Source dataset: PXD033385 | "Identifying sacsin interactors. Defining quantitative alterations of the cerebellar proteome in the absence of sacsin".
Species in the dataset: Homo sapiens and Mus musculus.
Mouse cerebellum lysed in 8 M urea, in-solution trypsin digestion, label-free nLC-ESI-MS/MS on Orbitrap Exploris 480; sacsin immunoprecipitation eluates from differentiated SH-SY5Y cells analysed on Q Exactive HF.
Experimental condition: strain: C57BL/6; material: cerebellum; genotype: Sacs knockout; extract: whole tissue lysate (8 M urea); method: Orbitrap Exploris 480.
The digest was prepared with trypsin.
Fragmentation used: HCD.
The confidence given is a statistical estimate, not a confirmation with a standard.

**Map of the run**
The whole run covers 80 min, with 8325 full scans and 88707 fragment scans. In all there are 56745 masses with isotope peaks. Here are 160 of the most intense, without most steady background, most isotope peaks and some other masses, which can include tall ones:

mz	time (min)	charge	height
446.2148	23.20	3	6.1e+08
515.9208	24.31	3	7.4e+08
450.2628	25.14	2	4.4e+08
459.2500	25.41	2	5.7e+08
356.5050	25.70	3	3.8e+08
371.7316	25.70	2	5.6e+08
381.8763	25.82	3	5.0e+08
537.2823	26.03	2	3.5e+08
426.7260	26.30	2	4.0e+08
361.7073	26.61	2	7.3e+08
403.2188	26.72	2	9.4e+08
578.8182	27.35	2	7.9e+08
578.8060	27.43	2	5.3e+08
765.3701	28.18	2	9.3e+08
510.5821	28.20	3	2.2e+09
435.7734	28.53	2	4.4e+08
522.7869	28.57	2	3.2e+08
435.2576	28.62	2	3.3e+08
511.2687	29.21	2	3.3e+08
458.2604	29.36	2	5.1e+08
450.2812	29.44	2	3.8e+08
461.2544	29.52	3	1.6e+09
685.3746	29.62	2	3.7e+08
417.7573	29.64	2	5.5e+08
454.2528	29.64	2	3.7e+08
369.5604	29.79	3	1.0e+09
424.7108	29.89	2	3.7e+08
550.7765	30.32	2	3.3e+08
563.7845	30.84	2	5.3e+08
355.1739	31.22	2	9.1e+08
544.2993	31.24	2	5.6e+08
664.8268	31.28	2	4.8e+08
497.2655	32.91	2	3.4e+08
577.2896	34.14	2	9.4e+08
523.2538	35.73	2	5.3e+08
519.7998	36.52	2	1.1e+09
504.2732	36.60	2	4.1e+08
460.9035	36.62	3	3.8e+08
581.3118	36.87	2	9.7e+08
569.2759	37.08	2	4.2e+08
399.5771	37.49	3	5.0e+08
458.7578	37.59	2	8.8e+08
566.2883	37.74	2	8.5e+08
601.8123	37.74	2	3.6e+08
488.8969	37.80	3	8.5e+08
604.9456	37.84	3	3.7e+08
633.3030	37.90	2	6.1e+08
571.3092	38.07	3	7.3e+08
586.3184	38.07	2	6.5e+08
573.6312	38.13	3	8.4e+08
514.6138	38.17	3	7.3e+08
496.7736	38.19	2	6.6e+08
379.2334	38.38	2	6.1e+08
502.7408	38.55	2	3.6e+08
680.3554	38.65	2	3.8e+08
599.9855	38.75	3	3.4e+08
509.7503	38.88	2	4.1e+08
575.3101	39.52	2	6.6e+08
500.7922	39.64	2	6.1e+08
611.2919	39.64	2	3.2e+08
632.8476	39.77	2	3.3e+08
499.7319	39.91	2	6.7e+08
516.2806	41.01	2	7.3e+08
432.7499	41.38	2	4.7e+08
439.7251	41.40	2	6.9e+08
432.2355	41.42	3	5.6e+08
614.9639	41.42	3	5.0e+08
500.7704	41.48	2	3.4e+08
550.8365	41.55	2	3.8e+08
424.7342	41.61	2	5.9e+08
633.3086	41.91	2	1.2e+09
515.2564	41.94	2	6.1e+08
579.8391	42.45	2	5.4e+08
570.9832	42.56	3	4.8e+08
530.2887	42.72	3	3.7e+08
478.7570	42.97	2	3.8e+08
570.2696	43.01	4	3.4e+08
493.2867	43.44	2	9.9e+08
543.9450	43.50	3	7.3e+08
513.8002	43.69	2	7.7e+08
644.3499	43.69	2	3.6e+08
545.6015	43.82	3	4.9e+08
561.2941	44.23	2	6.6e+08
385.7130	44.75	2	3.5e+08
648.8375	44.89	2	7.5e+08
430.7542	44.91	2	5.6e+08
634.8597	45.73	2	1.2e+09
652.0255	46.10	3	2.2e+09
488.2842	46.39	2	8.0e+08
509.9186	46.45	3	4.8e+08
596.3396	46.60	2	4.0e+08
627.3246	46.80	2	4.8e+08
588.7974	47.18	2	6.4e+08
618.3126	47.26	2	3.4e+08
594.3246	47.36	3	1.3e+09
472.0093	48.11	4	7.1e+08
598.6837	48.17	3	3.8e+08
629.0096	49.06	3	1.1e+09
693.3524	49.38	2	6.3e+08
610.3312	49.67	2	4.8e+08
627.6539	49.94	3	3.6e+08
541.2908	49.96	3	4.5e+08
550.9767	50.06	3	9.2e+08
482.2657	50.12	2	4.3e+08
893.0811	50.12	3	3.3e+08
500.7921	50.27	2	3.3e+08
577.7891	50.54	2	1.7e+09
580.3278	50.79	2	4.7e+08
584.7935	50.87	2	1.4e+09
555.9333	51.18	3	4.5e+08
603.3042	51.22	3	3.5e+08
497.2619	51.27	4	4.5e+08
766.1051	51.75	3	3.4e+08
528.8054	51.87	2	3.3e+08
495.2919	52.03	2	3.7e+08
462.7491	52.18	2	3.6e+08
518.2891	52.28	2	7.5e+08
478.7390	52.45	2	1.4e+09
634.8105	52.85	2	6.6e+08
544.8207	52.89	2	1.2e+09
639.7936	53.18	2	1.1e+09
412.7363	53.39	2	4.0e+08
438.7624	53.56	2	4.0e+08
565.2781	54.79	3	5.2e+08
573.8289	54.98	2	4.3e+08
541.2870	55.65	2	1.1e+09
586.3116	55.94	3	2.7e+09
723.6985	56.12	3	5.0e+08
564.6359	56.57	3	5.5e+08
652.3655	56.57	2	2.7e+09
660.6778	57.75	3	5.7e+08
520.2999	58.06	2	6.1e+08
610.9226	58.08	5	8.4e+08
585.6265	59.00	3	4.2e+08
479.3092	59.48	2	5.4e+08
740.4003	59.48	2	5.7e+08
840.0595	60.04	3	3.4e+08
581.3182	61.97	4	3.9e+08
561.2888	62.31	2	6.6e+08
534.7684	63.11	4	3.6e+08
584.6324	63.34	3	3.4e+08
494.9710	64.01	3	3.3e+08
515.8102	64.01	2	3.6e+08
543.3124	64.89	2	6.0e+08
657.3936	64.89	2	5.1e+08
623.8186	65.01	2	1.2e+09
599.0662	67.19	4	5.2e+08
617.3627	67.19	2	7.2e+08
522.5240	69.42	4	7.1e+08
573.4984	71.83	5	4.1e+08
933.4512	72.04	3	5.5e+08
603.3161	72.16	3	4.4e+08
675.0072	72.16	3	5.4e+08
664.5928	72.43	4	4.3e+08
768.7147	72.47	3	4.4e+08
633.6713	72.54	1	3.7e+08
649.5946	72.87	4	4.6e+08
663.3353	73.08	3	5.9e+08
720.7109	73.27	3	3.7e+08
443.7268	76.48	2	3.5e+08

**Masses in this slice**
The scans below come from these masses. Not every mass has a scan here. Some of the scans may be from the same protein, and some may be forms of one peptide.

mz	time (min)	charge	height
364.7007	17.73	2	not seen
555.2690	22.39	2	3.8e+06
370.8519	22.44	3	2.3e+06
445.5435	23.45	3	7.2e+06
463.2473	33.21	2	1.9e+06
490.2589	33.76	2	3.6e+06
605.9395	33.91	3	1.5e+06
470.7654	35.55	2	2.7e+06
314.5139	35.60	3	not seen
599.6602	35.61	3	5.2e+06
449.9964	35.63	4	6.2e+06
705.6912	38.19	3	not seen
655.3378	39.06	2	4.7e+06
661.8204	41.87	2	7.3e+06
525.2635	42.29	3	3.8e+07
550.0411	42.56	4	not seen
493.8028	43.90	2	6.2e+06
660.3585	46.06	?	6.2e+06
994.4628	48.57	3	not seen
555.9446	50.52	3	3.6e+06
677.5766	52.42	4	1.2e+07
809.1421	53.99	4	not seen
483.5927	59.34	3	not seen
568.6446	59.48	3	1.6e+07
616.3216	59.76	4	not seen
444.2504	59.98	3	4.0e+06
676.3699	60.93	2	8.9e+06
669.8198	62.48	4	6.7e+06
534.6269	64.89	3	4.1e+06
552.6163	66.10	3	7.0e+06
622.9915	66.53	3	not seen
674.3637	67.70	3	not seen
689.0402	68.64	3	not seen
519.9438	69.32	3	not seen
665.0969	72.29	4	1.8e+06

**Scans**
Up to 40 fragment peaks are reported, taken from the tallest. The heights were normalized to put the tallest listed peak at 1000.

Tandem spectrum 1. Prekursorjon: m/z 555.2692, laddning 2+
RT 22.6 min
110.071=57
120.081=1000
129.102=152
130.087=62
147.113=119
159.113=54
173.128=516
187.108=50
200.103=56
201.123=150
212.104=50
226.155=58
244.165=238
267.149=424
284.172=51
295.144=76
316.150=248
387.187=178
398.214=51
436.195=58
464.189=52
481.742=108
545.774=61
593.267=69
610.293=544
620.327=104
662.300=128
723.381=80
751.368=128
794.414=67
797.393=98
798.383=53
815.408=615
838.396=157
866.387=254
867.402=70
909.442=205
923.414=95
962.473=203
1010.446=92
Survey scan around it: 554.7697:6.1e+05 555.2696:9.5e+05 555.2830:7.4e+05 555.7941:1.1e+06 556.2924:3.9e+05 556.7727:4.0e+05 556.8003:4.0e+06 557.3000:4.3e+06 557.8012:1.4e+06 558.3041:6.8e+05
What each peak is: y1 (147.113); y2 (244.165); y8 (815.408); y9 (962.473); y9^2+ (481.742); b2 (295.144); b8 (866.387); y1-H2O (129.102); y1-NH3 (130.087); y2-H2O (226.155); y8-H2O (797.393); y8-NH3 (798.383); a2 (267.149); imm(F) (120.081)
Leading candidate: FFS(fo)GDRGAPK
Probability: 35%
Competing matches: other (65%)
Protein: Isoform 4 of Myelin basic protein (Mbp, P04370-4) (or a close relative), if the peptide is right

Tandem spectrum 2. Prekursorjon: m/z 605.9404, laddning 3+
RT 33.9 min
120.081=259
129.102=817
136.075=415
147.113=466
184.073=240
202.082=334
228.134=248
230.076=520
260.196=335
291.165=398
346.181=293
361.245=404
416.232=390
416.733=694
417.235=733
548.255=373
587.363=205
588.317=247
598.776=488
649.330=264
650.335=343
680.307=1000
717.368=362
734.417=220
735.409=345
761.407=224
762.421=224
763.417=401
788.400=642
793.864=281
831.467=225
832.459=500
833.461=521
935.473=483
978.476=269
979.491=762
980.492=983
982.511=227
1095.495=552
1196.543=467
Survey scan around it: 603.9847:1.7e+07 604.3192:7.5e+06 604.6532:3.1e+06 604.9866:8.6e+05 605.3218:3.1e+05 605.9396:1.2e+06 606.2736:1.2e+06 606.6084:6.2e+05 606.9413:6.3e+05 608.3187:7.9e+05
What each peak is: y1 (147.113); y5 (588.317); y6 (717.368); y7 (788.400); y8 (935.473); y9 (1095.495); y9^2+ (548.255); y10 (1196.543); y10^2+ (598.776); y11^2+ (680.307); y14^2+ (793.864); b2 (230.076); y1-H2O (129.102); a2 (202.082); int(GGI) (228.134); imm(F) (120.081); imm(Y) (136.075)
Leading candidate: NDGGIYTC(cam)FAENNRGK
Probability: 99%
Protein: Contactin-1 (Cntn1, P12960)

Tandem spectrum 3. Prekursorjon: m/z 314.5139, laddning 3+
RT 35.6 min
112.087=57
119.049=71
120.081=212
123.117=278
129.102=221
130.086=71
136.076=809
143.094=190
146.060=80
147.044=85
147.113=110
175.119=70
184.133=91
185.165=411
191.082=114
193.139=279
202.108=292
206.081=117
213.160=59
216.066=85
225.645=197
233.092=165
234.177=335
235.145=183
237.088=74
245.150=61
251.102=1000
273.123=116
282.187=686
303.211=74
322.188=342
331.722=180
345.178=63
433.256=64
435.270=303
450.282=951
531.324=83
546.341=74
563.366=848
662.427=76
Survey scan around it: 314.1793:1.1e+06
What each peak is: y1 (147.113); y2 (303.211); y3 (450.282); y3^2+ (225.645); y4 (563.366); y4^2+ (282.187); y5^2+ (331.722); y1-H2O (129.102); y1-NH3 (130.086); y3-NH3 (433.256); y4-NH3 (546.341); a2 (251.102); int(VL-CO) (185.165); int(VL) (213.160); imm(R-NH3) (112.087); imm(F) (120.081); imm(Y) (136.076)
Leading candidate: DYVLFRK via the M+1 peak
Probability: 99%
Protein: THUMP domain-containing protein 1 (Thumpd1, Q99J36)

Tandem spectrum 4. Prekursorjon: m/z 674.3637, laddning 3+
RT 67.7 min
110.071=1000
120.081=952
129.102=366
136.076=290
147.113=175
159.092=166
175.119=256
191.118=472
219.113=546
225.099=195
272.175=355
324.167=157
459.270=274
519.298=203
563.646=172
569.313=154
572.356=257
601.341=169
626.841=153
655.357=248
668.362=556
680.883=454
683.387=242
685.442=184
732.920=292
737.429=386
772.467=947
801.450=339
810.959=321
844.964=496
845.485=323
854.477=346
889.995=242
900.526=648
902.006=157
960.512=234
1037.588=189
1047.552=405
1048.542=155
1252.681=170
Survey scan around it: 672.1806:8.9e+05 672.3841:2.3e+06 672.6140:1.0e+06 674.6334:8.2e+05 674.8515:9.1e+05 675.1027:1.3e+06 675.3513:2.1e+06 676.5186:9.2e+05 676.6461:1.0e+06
What each peak is: y1 (175.119); y11^2+ (680.883); y12^2+ (737.429); y13^2+ (810.959); y14^2+ (854.477); y15^2+ (889.995); b2-H2O (225.099); parent-H2O^3+ (668.362); imm(F) (120.081); imm(Y) (136.076)
Leading candidate: QNASFLYETVLPVVERR
Probability: 90%
Protein: Exocyst complex component 8 (Exoc8, Q6PGF7)

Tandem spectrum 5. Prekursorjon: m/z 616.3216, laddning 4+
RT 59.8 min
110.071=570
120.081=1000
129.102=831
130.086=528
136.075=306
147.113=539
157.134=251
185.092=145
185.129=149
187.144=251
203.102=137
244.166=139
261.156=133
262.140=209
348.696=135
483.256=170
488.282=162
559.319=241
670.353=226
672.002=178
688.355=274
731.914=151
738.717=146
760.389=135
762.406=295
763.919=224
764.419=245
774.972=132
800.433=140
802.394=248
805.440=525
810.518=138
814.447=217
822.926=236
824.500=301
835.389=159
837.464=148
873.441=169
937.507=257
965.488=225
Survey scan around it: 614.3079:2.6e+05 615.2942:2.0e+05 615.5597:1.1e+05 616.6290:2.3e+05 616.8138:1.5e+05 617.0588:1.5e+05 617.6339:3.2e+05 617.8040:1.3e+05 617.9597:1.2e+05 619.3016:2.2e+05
What each peak is: y1 (147.113); y3 (261.156); y5 (488.282); y6 (559.319); y7 (688.355); y8 (835.389); b2 (185.129); b13^2+ (763.919); b14^2+ (814.447); y1-H2O (129.102); y1-NH3 (130.086); y7-H2O (670.353); y15-H2O^2+ (800.433); b14-H2O^2+ (805.440); a2 (157.134); b13^2+ M+1 (764.419)
Leading candidate: LADLM(ox)ERDRLLLATM(ox)EALNGGK
Probability: 90%
Protein: Aldehyde dehydrogenase 1A1 (Aldh1a1, P24549)

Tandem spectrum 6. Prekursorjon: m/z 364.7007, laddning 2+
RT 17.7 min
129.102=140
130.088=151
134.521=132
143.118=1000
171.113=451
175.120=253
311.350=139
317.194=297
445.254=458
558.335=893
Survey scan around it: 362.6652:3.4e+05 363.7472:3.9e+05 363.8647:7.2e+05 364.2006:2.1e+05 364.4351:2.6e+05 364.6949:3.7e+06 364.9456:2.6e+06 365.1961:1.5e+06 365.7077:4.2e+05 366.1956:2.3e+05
What each peak is: nothing assigned
Leading candidate: unassigned

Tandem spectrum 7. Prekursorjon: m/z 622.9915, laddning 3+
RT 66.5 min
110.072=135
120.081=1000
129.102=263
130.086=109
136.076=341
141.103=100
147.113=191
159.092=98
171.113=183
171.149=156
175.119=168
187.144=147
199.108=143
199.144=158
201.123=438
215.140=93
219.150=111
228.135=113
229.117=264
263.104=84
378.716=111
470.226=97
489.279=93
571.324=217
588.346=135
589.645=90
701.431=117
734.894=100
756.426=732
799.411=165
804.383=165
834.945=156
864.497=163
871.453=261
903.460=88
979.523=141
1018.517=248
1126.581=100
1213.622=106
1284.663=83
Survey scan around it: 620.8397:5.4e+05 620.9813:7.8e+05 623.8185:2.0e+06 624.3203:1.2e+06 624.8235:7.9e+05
What each peak is: y1 (147.113); y4 (489.279); y5 (588.346); y6 (701.431); y7 (864.497); y8 (979.523); y9 (1126.581); y10 (1213.622); y11 (1284.663); y13^2+ (734.894); y14^2+ (799.411); y15^2+ (834.945); b2 (199.108); b5 (470.226); y1-H2O (129.102); y1-NH3 (130.086); y5-NH3 (571.324); a2 (171.113); int(FD) (263.104); imm(F) (120.081); imm(Y) (136.076)
Leading candidate: TPAEALASFDYIVREGK
Probability: 99%
Protein: Prostaglandin E synthase 2 (Ptges2, Q8BWM0)

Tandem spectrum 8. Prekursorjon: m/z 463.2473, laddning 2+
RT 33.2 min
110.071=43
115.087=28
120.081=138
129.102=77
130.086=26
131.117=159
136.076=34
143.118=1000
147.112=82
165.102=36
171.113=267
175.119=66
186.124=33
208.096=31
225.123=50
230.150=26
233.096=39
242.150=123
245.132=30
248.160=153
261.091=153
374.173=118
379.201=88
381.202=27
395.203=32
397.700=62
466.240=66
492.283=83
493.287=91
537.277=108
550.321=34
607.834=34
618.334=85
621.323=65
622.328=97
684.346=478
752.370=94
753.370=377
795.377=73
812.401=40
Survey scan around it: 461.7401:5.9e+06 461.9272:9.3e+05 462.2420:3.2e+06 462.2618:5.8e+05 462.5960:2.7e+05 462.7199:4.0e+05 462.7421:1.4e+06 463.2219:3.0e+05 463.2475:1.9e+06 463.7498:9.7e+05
What each peak is: y1 (175.119); y3 (395.203); y4 (466.240); y5 (537.277); y6 (684.346); y7 (812.401); b2 (242.150); y7-NH3 (795.377); b2-NH3 (225.123); imm(F) (120.081); imm(Y) (136.076)
Leading candidate: LQFAAGYR
Probability: 99%
Protein: Contactin-associated protein 1 (Cntnap1, O54991)
Apparently also in the isolation window: AVMEIMTK [z=2] - y1 (147.112); b2 (171.113); y2 (248.160); y3 (379.201); y4 (492.283); y5 (621.323); y6 (752.370)

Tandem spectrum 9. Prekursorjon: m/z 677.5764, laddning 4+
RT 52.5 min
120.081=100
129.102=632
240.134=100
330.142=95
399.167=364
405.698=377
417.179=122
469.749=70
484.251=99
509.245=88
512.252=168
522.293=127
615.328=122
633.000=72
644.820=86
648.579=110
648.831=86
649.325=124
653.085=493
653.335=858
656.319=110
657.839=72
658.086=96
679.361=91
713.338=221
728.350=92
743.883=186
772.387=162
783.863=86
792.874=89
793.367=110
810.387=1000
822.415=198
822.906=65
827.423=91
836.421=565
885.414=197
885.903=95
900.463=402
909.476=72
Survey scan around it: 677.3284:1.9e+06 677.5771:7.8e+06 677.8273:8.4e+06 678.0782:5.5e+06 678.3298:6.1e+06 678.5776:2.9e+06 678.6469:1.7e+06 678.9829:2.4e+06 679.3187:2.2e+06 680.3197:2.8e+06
What each peak is: y5 (509.245); y6 (656.319); y7 (713.338); y8 (810.387); y8^2+ (405.698); y9^2+ (469.749); y15^2+ (783.863); b13^2+ (728.350); b14^2+ (792.874); b16^2+ (885.414); y8-NH3 (793.367); b10-H3PO4^2+ (522.293); b11-H3PO4^2+ (615.328); b13-H3PO4^2+ (679.361); b14-H3PO4^2+ (743.883); b15-H3PO4^2+ (772.387); b16-H3PO4^2+ (836.421); b17-H3PO4^2+ (900.463); parent-H3PO4^4+ (653.085); imm(F) (120.081); parent-H3PO4^4+ M+1 (653.335)
Leading candidate: GRGLS(ph)LSRFSWGAEGQKPGFGYGGR
Probability: 40%
Competing matches: GRGLSLS(ph)RFSWGAEGQKPGFGYGGR (25%); GRGLSLSRFS(ph)WGAEGQKPGFGYGGR (20%); other (15%)
Positional isomers that this scan does not fully resolve.
Protein: Isoform 4 of Myelin basic protein (Mbp, P04370-4) (or a close relative)

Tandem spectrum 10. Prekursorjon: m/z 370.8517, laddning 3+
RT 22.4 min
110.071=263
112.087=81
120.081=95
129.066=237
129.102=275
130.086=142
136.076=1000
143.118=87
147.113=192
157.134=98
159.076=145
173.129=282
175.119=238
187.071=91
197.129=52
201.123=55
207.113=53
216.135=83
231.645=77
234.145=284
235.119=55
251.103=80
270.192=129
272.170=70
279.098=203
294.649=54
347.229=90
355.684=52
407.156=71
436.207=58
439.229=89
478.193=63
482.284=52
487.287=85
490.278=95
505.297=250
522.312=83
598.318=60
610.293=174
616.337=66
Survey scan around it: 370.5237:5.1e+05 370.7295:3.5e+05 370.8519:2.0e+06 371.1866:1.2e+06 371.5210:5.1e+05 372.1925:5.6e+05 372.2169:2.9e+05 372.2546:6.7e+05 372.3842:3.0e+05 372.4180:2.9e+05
What each peak is: y1 (147.113); y2 (234.145); y3 (347.229); y5 (505.297); b2 (129.066); b4 (407.156); b5 (478.193); y1-H2O (129.102); y1-NH3 (130.086); y2-H2O (216.135); y5-H2O (487.287); int(GT) (159.076); int(LS-CO) (173.129); int(DA) (187.071); int(LS) (201.123); int(YD-CO) (251.103); int(YD) (279.098); imm(Y) (136.076)
Leading candidate: GAYDAQGTLSK
Probability: 99%
Protein: Isoform 4 of Myelin basic protein (Mbp, P04370-4) (or a close relative)

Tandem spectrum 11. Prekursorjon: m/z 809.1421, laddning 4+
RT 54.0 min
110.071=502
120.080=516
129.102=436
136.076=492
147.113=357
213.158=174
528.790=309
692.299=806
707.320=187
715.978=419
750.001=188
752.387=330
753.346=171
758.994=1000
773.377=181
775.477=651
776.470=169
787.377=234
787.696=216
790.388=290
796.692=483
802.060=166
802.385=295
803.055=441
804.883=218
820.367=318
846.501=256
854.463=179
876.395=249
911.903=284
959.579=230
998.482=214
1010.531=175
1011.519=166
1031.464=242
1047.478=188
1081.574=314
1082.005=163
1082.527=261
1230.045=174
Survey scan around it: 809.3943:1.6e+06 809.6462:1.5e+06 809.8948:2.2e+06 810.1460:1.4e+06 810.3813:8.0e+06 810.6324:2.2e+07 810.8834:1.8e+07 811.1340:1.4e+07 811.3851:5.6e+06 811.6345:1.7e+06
What each peak is: y1 (147.113); y7 (775.477); y8 (846.501); b8 (1047.478); b15^2+ (911.903); b17^3+ (692.299); b18^3+ (715.978); b19^3+ (758.994); b20^3+ (796.692); b21^2+ (1230.045); b21^3+ (820.367); b23^3+ (876.395); y1-H2O (129.102); parent-NH3^4+ (804.883); imm(H) (110.071); imm(F) (120.080); imm(Y) (136.076)
Leading candidate: QFRDEELEHHDTGLDHDAELAPAYALLK
Probability: 90%
Protein: NADPH-dependent 3-demethoxyubiquinone 3-hydroxylase, mitochondrial (Coq7, P97478)

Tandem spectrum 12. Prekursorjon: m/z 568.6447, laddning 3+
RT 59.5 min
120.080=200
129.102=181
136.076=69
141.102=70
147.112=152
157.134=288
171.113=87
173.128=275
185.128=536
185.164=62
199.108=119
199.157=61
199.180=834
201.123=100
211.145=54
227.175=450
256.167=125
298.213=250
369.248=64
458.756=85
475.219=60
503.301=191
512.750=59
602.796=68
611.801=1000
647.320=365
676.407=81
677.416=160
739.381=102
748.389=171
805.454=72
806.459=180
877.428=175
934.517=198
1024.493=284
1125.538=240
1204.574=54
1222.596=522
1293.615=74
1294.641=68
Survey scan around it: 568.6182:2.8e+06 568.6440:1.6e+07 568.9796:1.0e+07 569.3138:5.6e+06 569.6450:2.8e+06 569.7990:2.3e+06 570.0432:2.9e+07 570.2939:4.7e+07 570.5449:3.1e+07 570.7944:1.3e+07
What each peak is: y1 (147.112); y4 (503.301); y6 (748.389); y7 (877.428); y8 (1024.493); y8^2+ (512.750); y9 (1125.538); y10 (1222.596); y10^2+ (611.801); y11^2+ (647.320); y13^2+ (739.381); b2 (227.175); b3 (298.213); y1-H2O (129.102); y10-H2O (1204.574); y10-H2O^2+ (602.796); a2 (199.180); int(LA-CO) (157.134); int(PT-CO) (171.113); int(LA) (185.128); int(PT) (199.108); int(ALA) (256.167); int(LALA) (369.248); int(PTFE) (475.219); imm(F) (120.080)
Leading candidate: ILALAPTFEMNPMKK
Probability: 99%
Protein: Contactin-1 (Cntn1, P12960)

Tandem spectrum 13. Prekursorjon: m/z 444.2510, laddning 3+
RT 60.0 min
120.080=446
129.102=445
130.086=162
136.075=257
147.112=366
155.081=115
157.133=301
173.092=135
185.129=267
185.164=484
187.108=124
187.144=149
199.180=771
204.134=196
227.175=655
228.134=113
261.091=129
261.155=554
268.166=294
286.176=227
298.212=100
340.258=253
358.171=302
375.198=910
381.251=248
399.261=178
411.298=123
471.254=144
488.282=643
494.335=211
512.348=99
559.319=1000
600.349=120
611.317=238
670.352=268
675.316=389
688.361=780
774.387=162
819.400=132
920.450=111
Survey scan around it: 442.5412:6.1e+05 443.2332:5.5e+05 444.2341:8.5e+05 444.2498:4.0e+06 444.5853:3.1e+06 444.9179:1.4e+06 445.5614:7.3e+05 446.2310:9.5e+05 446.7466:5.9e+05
Against scan 5, the neutral mass is about 1131.53 Da lighter. Shared peaks include that scan's y1, y3, y5, y6 and y7.
What each peak is: y1 (147.112); y2 (204.134); y3 (261.155); y4 (375.198); y5 (488.282); y6 (559.319); y7 (688.361); y8 (819.400); y9 (920.450); b2 (227.175); b3 (340.258); b4 (411.298); b5 (512.348); y1-H2O (129.102); y1-NH3 (130.086); y2-NH3 (187.108); y4-NH3 (358.171); y5-NH3 (471.254); y7-H2O (670.352); b5-H2O (494.335); a2 (199.180); int(AT-H2O) (155.081); int(LA-CO) (157.133); int(AT) (173.092); int(LA) (185.129); int(LN) (228.134); int(ME) (261.091); int(LAT-H2O) (268.166); int(LAT) (286.176); int(LLA) (298.212); int(LLAT) (399.261)
Leading candidate: LLLATMEALNGGK
Probability: 99%
Protein: Aldehyde dehydrogenase 1A1 (Aldh1a1, P24549)

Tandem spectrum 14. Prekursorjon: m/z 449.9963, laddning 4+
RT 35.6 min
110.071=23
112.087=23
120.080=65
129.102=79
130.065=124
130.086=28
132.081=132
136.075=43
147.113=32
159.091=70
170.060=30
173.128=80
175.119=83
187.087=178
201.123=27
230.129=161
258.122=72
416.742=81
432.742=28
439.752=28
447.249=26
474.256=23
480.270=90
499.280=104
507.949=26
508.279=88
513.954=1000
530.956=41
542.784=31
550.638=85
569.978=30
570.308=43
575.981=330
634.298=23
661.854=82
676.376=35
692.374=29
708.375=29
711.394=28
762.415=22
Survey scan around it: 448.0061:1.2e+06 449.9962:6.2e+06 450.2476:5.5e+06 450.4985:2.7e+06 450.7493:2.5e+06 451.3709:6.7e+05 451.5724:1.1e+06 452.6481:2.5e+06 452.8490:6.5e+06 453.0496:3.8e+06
What each peak is: y1 (175.119); y5 (676.376); y6^2+ (416.742); y7^2+ (474.256); y8^2+ (542.784); y10^3+ (447.249); y11^3+ (480.270); y12^3+ (513.954); y13^3+ (575.981); b2 (258.122); y10-NH3^2+ (661.854); y11-NH3^2+ (711.394); a2 (230.129); int(TV-CO) (173.128); int(TV) (201.123); imm(H) (110.071); imm(R-NH3) (112.087); imm(W) (159.091)
Leading candidate: AWTVVRHDRLWTTR
Probability: 99%
Protein: Contactin-associated protein 1 (Cntnap1, O54991)

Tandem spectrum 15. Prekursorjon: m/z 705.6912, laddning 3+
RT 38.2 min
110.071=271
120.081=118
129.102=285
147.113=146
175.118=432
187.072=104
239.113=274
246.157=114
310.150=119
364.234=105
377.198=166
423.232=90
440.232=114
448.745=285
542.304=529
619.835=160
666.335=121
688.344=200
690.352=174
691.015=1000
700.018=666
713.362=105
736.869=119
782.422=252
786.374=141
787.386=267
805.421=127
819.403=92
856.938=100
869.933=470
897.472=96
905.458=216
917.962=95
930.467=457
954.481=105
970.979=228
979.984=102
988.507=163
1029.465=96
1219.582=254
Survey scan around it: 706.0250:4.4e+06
What each peak is: y1 (175.118); y3 (377.198); y6 (690.352); y7 (819.403); y11 (1219.582); y12^2+ (688.344); y13^2+ (736.869); y14^2+ (787.386); b2 (239.113); b7^2+ (448.745); b12^2+ (713.362); b14^2+ (805.421); b15^2+ (869.933); b16^2+ (905.458); b17^2+ (970.979); y15-NH3^2+ (856.938); y16-NH3^2+ (930.467); b7-NH3^2+ (440.232); parent-NH3^3+ (700.018); imm(H) (110.071); imm(F) (120.081)
Leading candidate: THFRTPRPMTAELAEAMR
Probability: 99%
Protein: Contactin-associated protein 1 (Cntnap1, O54991)

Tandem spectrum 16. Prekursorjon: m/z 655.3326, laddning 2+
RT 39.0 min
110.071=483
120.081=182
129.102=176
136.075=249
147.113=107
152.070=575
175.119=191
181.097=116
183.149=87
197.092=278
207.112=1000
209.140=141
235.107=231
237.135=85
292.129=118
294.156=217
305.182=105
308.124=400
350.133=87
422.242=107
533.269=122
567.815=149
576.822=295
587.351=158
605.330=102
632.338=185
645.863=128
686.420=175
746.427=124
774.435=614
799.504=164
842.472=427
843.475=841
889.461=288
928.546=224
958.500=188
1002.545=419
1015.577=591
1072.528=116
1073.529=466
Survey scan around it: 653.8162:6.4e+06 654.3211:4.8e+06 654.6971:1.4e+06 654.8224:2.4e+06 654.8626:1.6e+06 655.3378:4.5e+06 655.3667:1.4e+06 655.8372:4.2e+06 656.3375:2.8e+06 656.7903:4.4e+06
What each peak is: nothing assigned
Leading candidate: no reliable match

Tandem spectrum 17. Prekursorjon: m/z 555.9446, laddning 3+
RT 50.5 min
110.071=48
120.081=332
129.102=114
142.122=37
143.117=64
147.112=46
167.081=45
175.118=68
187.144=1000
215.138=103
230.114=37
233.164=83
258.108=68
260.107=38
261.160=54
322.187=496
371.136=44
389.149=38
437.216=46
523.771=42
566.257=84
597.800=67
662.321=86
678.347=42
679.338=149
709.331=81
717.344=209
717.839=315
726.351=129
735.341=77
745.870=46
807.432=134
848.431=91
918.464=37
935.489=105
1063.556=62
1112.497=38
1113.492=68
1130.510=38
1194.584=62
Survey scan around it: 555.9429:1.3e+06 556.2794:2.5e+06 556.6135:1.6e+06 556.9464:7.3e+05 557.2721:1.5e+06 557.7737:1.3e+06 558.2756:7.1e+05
What each peak is: y1 (175.118); y2 (322.187); y3 (437.216); y4 (566.257); y5 (679.338); y6 (807.432); y7 (935.489); y8 (1063.556); y9 (1194.584); y9^2+ (597.800); y10^2+ (662.321); y11^2+ (726.351); b2 (215.138); y7-NH3 (918.464); y8-NH3^2+ (523.771); y11-H2O^2+ (717.344); y11-NH3^2+ (717.839); a2 (187.144); int(QE-CO) (230.114); int(QE) (258.108); int(MQ) (260.107); int(QEM-H2O) (371.136); int(QEM) (389.149); imm(F) (120.081)
Leading candidate: TIQEMQQKLEDFR
Probability: 99%
Protein: Alpha-actinin-4 (Actn4, P57780)

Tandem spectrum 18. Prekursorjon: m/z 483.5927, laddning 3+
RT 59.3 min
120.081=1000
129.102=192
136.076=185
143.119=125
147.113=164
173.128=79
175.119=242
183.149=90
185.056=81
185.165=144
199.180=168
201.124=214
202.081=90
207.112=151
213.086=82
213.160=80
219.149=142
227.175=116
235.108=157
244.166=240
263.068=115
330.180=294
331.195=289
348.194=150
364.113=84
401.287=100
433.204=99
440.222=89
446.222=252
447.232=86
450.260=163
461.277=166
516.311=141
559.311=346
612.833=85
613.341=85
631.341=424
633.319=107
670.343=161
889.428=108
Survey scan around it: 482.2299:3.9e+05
What each peak is: y1 (147.113); y2 (244.166); y3 (331.195); y4 (446.222); y5 (559.311); y8 (889.428); b2 (235.108); b3 (348.194); b4 (461.277); y1-H2O (129.102); y6-NH3 (670.343); b3-H2O (330.180); a2 (207.112); int(SL-CO) (173.128); int(LV-CO) (185.165); int(LL-CO) (199.180); int(SL) (201.124); int(LV) (213.160); int(LL) (227.175); imm(F) (120.081)
Leading candidate: FSLLVDSQLDSPK
Probability: 99%
Protein: Contactin-associated protein 1 (Cntnap1, O54991)

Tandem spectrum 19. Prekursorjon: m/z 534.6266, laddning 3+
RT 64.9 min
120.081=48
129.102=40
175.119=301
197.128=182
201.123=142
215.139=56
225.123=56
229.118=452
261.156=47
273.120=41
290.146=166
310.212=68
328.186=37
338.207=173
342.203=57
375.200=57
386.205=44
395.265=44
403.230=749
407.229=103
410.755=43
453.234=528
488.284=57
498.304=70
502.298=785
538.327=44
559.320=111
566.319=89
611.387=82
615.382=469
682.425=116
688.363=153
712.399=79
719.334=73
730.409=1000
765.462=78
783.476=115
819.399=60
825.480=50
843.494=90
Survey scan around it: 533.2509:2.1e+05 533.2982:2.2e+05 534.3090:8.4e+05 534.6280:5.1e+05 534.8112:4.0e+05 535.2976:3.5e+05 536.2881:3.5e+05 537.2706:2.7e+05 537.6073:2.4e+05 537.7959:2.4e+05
Relative to scan 13, the neutral mass is about 271.13 Da heavier. Recurring here: that scan's y3, y4, y5, y6, y7 and y8. Moved by the same mass: that scan's b2 to 498.304 (b4 here), b3 to 611.387 (b5 here), b4 to 682.425 (b6 here), b5 to 783.476 (b7 here).
What each peak is: y3 (261.156); y4 (375.200); y5 (488.284); y6 (559.320); y7 (688.363); y8 (819.399); b4 (498.304); b5 (611.387); b6 (682.425); b7 (783.476); y1-H2O (129.102); b7-H2O (765.462)
Leading candidate: DRLLLATMEALNGGK
Probability: 90%
Protein: Aldehyde dehydrogenase 1A1 (Aldh1a1, P24549)

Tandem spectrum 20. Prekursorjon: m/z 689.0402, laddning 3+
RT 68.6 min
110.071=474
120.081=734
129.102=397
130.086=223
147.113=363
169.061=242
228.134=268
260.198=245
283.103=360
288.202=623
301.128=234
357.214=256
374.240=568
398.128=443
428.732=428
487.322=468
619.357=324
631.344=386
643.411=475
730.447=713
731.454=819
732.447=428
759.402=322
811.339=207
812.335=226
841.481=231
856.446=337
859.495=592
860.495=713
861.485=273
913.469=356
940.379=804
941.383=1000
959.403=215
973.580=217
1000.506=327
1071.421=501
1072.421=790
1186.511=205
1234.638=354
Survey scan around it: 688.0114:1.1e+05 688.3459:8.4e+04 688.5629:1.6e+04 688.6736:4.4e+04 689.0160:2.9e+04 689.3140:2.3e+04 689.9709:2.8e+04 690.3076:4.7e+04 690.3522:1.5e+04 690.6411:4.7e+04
What each peak is: y2 (288.202); y5 (631.344); y6 (759.402); y7 (856.446); y7^2+ (428.732); y8 (913.469); y9 (1000.506); b6 (619.357); b7 (732.447); imm(H) (110.071); imm(F) (120.081)
Leading candidate: APLSLHIVSFSGPQDLDLR
Probability: 90%
Protein: von Willebrand factor A domain-containing protein 7 (Vwa7, Q9JHA8)

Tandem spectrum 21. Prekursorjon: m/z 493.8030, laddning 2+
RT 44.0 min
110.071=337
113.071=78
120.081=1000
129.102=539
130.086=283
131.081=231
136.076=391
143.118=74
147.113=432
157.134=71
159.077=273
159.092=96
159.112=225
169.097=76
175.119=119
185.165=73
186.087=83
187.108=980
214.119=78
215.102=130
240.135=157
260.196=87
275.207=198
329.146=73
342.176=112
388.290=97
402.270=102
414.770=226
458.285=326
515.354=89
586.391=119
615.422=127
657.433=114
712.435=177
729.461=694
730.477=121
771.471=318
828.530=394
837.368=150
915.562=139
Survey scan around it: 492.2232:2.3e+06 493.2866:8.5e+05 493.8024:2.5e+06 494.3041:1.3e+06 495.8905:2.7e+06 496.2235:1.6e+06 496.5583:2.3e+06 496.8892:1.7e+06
What each peak is: y1 (147.113); y2 (275.207); y3 (388.290); y7 (915.562); y7^2+ (458.285); y1-H2O (129.102); y1-NH3 (130.086)
Leading candidate: AEERILKK
Probability: 75%
Competing matches: SAPAAKVSKK (10%); other (15%)
More than one peptide fits the precursor and some of the fragments.
Apparently also in the isolation window: DVNAAIAAIK [z=2] - b2 (215.102); y2 (260.196); b3 (329.146); y4 (402.270); y5 (515.354); y6 (586.391); y7 (657.433); y8 (771.471)

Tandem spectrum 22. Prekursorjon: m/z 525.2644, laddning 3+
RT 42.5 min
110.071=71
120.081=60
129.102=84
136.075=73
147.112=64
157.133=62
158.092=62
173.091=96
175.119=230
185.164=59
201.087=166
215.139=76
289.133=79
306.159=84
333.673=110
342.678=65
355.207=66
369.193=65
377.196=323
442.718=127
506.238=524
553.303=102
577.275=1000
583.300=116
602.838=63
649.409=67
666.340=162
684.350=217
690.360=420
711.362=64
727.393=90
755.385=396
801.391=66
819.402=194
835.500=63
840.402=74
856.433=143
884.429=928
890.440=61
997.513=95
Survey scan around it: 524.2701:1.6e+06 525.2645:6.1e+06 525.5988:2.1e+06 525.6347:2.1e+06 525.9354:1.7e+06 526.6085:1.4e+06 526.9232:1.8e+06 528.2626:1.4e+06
Relative to scan 15, the neutral mass is about 541.28 Da lighter. Shared peaks include that scan's y1, y3, y6 and y7. Moved by the same mass, divided by the ion's charge: that scan's b12^2+ to 442.718 (b8^2+ here).
What each peak is: y1 (175.119); y2 (306.159); y3 (377.196); y4 (506.238); y5 (577.275); y6 (690.360); y7 (819.402); y8 (890.440); b3 (355.207); b5 (583.300); b6 (684.350); b6^2+ (342.678); b7 (755.385); b8 (884.429); b8^2+ (442.718); b9 (997.513); y1-NH3 (158.092); y2-NH3 (289.133); y7-H2O (801.391); b6-H2O (666.340); b6-H2O^2+ (333.673); b7-H2O^2+ (369.193); a7 (727.393); a8 (856.433); int(TA) (173.091); int(AE) (201.087)
Leading candidate: TPRPMTAELAEAMR
Probability: 99%
Protein: Contactin-associated protein 1 (Cntnap1, O54991)

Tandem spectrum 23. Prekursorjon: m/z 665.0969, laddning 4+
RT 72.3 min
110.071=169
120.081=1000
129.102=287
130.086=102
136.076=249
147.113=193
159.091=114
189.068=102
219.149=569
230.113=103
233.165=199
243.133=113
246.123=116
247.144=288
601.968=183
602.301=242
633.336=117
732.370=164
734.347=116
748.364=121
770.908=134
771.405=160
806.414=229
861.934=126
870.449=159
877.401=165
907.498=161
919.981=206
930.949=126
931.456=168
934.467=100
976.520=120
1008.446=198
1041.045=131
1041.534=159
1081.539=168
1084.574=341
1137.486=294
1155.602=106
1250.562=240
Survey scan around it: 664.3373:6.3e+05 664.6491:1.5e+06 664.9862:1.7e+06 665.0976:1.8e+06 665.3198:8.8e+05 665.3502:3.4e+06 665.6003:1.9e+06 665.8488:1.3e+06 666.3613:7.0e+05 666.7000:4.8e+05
What each peak is: y1 (147.113); y7 (732.370); y11 (1084.574); y12 (1155.602); y16^2+ (806.414); y17^2+ (870.449); y18^2+ (919.981); y19^2+ (976.520); y20^2+ (1041.045); b2 (247.144); y1-H2O (129.102); y1-NH3 (130.086); y17-NH3^2+ (861.934); a2 (219.149); int(TQ) (230.113); int(EL) (243.133); imm(H) (110.071); imm(F) (120.081)
Leading candidate: VFTTQELVQAFTHAPAALEADRGGK
Probability: 90%
Protein: Activator of 90 kDa heat shock protein ATPase homolog 1 (Ahsa1, Q8BK64)

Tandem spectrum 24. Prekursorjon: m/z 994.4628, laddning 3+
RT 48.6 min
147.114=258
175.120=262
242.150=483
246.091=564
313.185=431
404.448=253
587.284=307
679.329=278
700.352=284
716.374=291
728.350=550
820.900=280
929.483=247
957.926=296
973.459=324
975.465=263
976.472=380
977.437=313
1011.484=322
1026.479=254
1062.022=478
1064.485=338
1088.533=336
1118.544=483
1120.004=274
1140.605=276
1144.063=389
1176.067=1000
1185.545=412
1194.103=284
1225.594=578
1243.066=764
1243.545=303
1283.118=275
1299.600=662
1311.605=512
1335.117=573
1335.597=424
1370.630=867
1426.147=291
What each peak is: y1 (147.114); y5 (587.284); y6 (700.352); y11 (1140.605); y18^2+ (1011.484); y19^2+ (1062.022); y20^2+ (1118.544); y21^2+ (1176.067); y22^2+ (1225.594); y23^2+ (1283.118); y24^2+ (1311.605); b2 (246.091); y21-CH4SO^2+ (1144.063)
Leading candidate: MNNGDVDLTNDRYSM(ox)VGGNLVINNPDK
Probability: 90%
Protein: Contactin-1 (Cntn1, P12960)

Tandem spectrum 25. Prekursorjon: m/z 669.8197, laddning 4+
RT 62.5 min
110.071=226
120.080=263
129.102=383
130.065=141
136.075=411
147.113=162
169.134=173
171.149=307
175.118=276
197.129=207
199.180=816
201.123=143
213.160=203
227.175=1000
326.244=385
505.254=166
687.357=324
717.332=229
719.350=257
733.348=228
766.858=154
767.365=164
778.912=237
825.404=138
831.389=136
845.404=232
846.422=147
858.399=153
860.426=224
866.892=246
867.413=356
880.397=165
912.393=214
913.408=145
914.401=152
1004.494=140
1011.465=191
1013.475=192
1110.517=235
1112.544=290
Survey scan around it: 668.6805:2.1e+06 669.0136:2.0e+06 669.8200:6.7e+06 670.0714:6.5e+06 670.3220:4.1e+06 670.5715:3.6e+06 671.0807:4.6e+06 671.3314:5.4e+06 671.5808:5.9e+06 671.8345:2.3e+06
What each peak is: y1 (175.118); y8 (1004.494); y12^2+ (717.332); y13^2+ (766.858); y14^2+ (831.389); y15^2+ (866.892); b4 (505.254); b7 (845.404); y15-NH3^2+ (858.399); imm(H) (110.071); imm(F) (120.080); imm(Y) (136.075); y13^2+ M+1 (767.365)
Leading candidate: GRQYPWGVAEVENGEHCDFTILR
Probability: 90%
Protein: Septin-7 (Septin7, O55131)

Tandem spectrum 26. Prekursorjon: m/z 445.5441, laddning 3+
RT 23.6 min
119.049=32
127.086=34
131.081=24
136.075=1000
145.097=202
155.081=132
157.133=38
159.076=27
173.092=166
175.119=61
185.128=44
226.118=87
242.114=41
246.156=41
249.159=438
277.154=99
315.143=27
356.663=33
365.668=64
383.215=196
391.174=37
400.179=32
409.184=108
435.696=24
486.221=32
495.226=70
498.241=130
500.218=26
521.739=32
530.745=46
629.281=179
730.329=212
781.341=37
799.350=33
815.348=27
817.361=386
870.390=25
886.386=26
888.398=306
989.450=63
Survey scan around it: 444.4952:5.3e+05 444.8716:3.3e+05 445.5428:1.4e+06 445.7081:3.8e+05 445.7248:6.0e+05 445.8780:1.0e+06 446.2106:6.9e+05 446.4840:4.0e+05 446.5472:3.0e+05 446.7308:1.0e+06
What each peak is: y1 (175.119); y2 (246.156); y3 (383.215); y4 (498.241); y7 (815.348); y8 (886.386); b2 (277.154); a2 (249.159); int(AS-CO) (131.081); int(AT-CO) (145.097); int(AT-H2O) (155.081); int(LA-CO) (157.133); int(AS) (159.076); int(AT) (173.092); int(LA) (185.128); int(AST(-h2o)) (242.114); imm(Y) (136.075)
Leading candidate: YLATAST(-h2o)M(ox)DHAR
Probability: 55%
Competing matches: YLATAS(-h2o)TM(ox)DHAR (30%); YLAT(-h2o)ASTM(ox)DHAR (5%)
Positional isomers that this scan does not fully resolve.
Protein: Isoform 4 of Myelin basic protein (Mbp, P04370-4) (or a close relative)

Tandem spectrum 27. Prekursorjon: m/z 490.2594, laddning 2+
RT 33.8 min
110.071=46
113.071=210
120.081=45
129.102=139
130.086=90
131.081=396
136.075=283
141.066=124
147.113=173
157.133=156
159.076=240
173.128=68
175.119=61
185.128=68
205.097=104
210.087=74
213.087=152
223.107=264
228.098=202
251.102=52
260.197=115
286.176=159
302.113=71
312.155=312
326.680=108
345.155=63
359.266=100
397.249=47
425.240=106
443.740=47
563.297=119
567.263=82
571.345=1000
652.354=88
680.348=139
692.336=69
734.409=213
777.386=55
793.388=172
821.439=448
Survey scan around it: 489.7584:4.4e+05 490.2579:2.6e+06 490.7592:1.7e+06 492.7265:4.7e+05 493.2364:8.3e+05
What each peak is: nothing assigned
Leading candidate: unidentified

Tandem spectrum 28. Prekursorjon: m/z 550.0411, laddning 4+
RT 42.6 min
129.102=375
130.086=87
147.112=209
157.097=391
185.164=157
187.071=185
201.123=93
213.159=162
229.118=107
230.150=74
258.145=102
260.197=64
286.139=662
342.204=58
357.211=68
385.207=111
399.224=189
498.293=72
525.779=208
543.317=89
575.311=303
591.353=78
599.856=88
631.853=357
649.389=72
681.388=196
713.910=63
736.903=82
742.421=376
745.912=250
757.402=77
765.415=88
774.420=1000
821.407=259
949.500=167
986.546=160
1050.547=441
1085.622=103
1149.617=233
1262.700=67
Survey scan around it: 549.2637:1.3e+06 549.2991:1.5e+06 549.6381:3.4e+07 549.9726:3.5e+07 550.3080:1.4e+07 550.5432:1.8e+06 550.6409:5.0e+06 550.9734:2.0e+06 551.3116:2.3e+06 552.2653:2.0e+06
What each peak is: y1 (147.112); y5 (591.353); y9 (1050.547); y9^2+ (525.779); y10 (1149.617); y10^2+ (575.311); y11 (1262.700); y11^2+ (631.853); b2 (213.159); y1-H2O (129.102); y1-NH3 (130.086); a2 (185.164)
Leading candidate: IVSSC(cam)EKELVQPFSSLFPK via the M+2 peak
Probability: 85%
Competing matches: other (15%)
Protein: Dipeptidyl peptidase 9 (Dpp9, Q8BVG4)

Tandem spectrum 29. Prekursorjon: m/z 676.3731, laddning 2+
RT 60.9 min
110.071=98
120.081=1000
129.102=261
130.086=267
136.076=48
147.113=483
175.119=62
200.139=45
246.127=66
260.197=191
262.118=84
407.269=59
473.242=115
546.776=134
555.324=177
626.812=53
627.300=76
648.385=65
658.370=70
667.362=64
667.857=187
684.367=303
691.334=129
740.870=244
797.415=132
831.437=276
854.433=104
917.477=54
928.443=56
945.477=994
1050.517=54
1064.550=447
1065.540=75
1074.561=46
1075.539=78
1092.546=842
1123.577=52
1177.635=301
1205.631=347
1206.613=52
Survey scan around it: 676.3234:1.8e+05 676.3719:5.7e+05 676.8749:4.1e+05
What each peak is: y1 (147.113); y2 (260.197); y3 (407.269); y6 (797.415); b5 (555.324); b6 (684.367); b7 (831.437); b8 (945.477); b8^2+ (473.242); b9 (1092.546); b9^2+ (546.776); b10 (1205.631); y1-H2O (129.102); y1-NH3 (130.086); y9-H2O (1064.550); b8-NH3 (928.443); a8 (917.477); a10 (1177.635); parent-H2O^2+ (667.362); parent-NH3^2+ (667.857); int(FN) (262.118); imm(F) (120.081)
Leading candidate: RLGLDEFNFIK
Probability: 99%
Protein: Protein kinase C epsilon type (Prkce, P16054)

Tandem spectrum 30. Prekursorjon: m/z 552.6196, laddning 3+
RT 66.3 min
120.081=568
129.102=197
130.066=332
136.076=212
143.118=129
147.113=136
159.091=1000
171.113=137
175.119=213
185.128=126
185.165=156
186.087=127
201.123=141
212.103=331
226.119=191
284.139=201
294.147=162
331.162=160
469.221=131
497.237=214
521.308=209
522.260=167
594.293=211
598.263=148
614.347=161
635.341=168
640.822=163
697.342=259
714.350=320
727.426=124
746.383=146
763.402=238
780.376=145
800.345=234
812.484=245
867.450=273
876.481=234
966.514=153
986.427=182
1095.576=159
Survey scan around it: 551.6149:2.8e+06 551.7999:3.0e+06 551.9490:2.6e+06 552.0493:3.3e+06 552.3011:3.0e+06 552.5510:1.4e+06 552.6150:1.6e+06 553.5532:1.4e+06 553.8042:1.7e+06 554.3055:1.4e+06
What each peak is: y1 (147.113); y2 (294.147); y4 (522.260); y5 (635.341); y6 (763.402); y7 (876.481); b2 (171.113); b5 (497.237); b6 (594.293); b7 (780.376); y1-H2O (129.102); y6-NH3 (746.383); y7-CH4SO (812.484); a2 (143.118); imm(W) (159.091)
Leading candidate: IGDPNPWLQIDLM(ox)K
Probability: 99%
Protein: Contactin-associated protein 1 (Cntnap1, O54991)

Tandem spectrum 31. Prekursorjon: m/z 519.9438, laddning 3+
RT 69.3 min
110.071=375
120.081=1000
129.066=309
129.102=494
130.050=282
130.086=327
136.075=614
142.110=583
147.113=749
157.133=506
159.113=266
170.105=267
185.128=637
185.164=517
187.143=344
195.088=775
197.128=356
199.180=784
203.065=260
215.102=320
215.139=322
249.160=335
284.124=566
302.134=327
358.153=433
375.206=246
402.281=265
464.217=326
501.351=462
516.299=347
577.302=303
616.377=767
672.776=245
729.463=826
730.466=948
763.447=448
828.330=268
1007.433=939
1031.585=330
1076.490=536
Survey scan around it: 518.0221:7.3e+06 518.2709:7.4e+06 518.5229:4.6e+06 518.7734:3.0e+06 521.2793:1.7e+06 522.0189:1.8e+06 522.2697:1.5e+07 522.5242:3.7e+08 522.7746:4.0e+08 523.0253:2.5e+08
What each peak is: y1 (147.113); y3 (375.206); y9 (1076.490); y1-H2O (129.102); y1-NH3 (130.086); y5-NH3^2+ (302.134); a2 (199.180); imm(F) (120.081)
Leading candidate: ILALAPT(-h2o)FEMNPMK
Probability: 25%
Competing matches: ILALAPTFE(-h2o)MNPMK (10%); other (65%)
Positional isomers that this scan does not fully resolve.
Protein: Contactin-1 (Cntn1, P12960), if the peptide is right

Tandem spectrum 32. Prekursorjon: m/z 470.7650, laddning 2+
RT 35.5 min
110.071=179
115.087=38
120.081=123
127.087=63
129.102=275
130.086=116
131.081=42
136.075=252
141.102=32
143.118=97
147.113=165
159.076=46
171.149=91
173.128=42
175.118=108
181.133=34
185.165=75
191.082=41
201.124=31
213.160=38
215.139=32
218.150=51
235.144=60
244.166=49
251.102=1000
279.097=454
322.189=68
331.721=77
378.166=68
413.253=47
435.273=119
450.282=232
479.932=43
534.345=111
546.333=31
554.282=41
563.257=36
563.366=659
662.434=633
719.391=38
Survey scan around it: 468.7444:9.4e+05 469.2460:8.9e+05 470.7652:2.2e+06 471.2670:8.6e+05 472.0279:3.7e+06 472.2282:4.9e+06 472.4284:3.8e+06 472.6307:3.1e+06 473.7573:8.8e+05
What each peak is: y1 (147.113); y3 (450.282); y4 (563.366); y5 (662.434); y5^2+ (331.721); y6^2+ (413.253); b2 (279.097); b3 (378.166); y1-H2O (129.102); y1-NH3 (130.086); a2 (251.102); int(VL-CO) (185.165); int(VL) (213.160); imm(F) (120.081); imm(Y) (136.075)
Leading candidate: DYVLFRK
Probability: 99%
Protein: THUMP domain-containing protein 1 (Thumpd1, Q99J36)

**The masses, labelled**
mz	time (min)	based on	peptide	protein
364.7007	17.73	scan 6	not assigned	-
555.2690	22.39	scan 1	FFS(fo)GDRGAPK (only a guess)	Mbp (or a close relative), if the peptide is right
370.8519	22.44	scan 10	GAYDAQGTLSK	Mbp (or a close relative)
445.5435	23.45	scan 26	YLATAST(-h2o)M(ox)DHAR (site uncertain)	Mbp (or a close relative)
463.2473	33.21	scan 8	LQFAAGYR	Cntnap1
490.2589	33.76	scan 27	not assigned	-
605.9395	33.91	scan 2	NDGGIYTC(cam)FAENNRGK	Cntn1
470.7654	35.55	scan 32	DYVLFRK	Thumpd1
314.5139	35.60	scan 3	DYVLFRK via the M+1 peak	Thumpd1
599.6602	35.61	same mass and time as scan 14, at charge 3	AWTVVRHDRLWTTR	Cntnap1
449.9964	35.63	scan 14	AWTVVRHDRLWTTR	Cntnap1
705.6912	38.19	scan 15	THFRTPRPMTAELAEAMR	Cntnap1
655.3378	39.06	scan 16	not assigned	-
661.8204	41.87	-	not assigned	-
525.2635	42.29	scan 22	TPRPMTAELAEAMR	Cntnap1
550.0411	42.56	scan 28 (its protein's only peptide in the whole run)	IVSSC(cam)EKELVQPFSSLFPK via the M+2 peak	Dpp9 (rests on one peptide)
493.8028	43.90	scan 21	AEERILKK (uncertain)	-
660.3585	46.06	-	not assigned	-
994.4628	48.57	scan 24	MNNGDVDLTNDRYSM(ox)VGGNLVINNPDK	Cntn1
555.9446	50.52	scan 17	TIQEMQQKLEDFR	Actn4
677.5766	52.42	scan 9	GRGLS(ph)LSRFSWGAEGQKPGFGYGGR (site uncertain)	Mbp (or a close relative)
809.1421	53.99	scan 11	QFRDEELEHHDTGLDHDAELAPAYALLK	Coq7
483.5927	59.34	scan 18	FSLLVDSQLDSPK	Cntnap1
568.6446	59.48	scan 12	ILALAPTFEMNPMKK	Cntn1
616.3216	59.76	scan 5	LADLM(ox)ERDRLLLATM(ox)EALNGGK	Aldh1a1
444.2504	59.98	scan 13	LLLATMEALNGGK	Aldh1a1
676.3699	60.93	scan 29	RLGLDEFNFIK	Prkce
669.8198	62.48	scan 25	GRQYPWGVAEVENGEHCDFTILR	Septin7
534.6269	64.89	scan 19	DRLLLATMEALNGGK	Aldh1a1
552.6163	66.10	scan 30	IGDPNPWLQIDLM(ox)K	Cntnap1
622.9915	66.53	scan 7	TPAEALASFDYIVREGK	Ptges2
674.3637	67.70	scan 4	QNASFLYETVLPVVERR	Exoc8
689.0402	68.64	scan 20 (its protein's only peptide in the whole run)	APLSLHIVSFSGPQDLDLR	Vwa7 (rests on one peptide)
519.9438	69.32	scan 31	ILALAPT(-h2o)FEMNPMK (only a guess)	Cntn1, if the peptide is right
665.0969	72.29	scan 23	VFTTQELVQAFTHAPAALEADRGGK	Ahsa1

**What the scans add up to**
- Scans 2, 12 and 24: 3 peptides of Contactin-1 (Cntn1, P12960). These scans cover residues 79-105, 408-422 and 477-492 of its 1020 residues. Scan 31 may belong here too.
- Scans 5, 13 and 19: 3 peptides of Aldehyde dehydrogenase 1A1 (Aldh1a1, P24549). These scans cover residues 92-113 of its 501 residues.
- Scans 8, 14, 15, 18, 22 and 30: 6 peptides of Contactin-associated protein 1 (Cntnap1, O54991). These scans cover residues 66-79, 432-439, 623-636, 1170-1182 and 1224-1241 of its 1385 residues.
- Scans 9, 10 and 26: 3 peptides of Isoform 4 of Myelin basic protein (Mbp, P04370-4). These scans cover residues 13-24, 130-154 and 167-177 of its 195 residues. Each could also come from a close relative. Scan 1 may belong here too.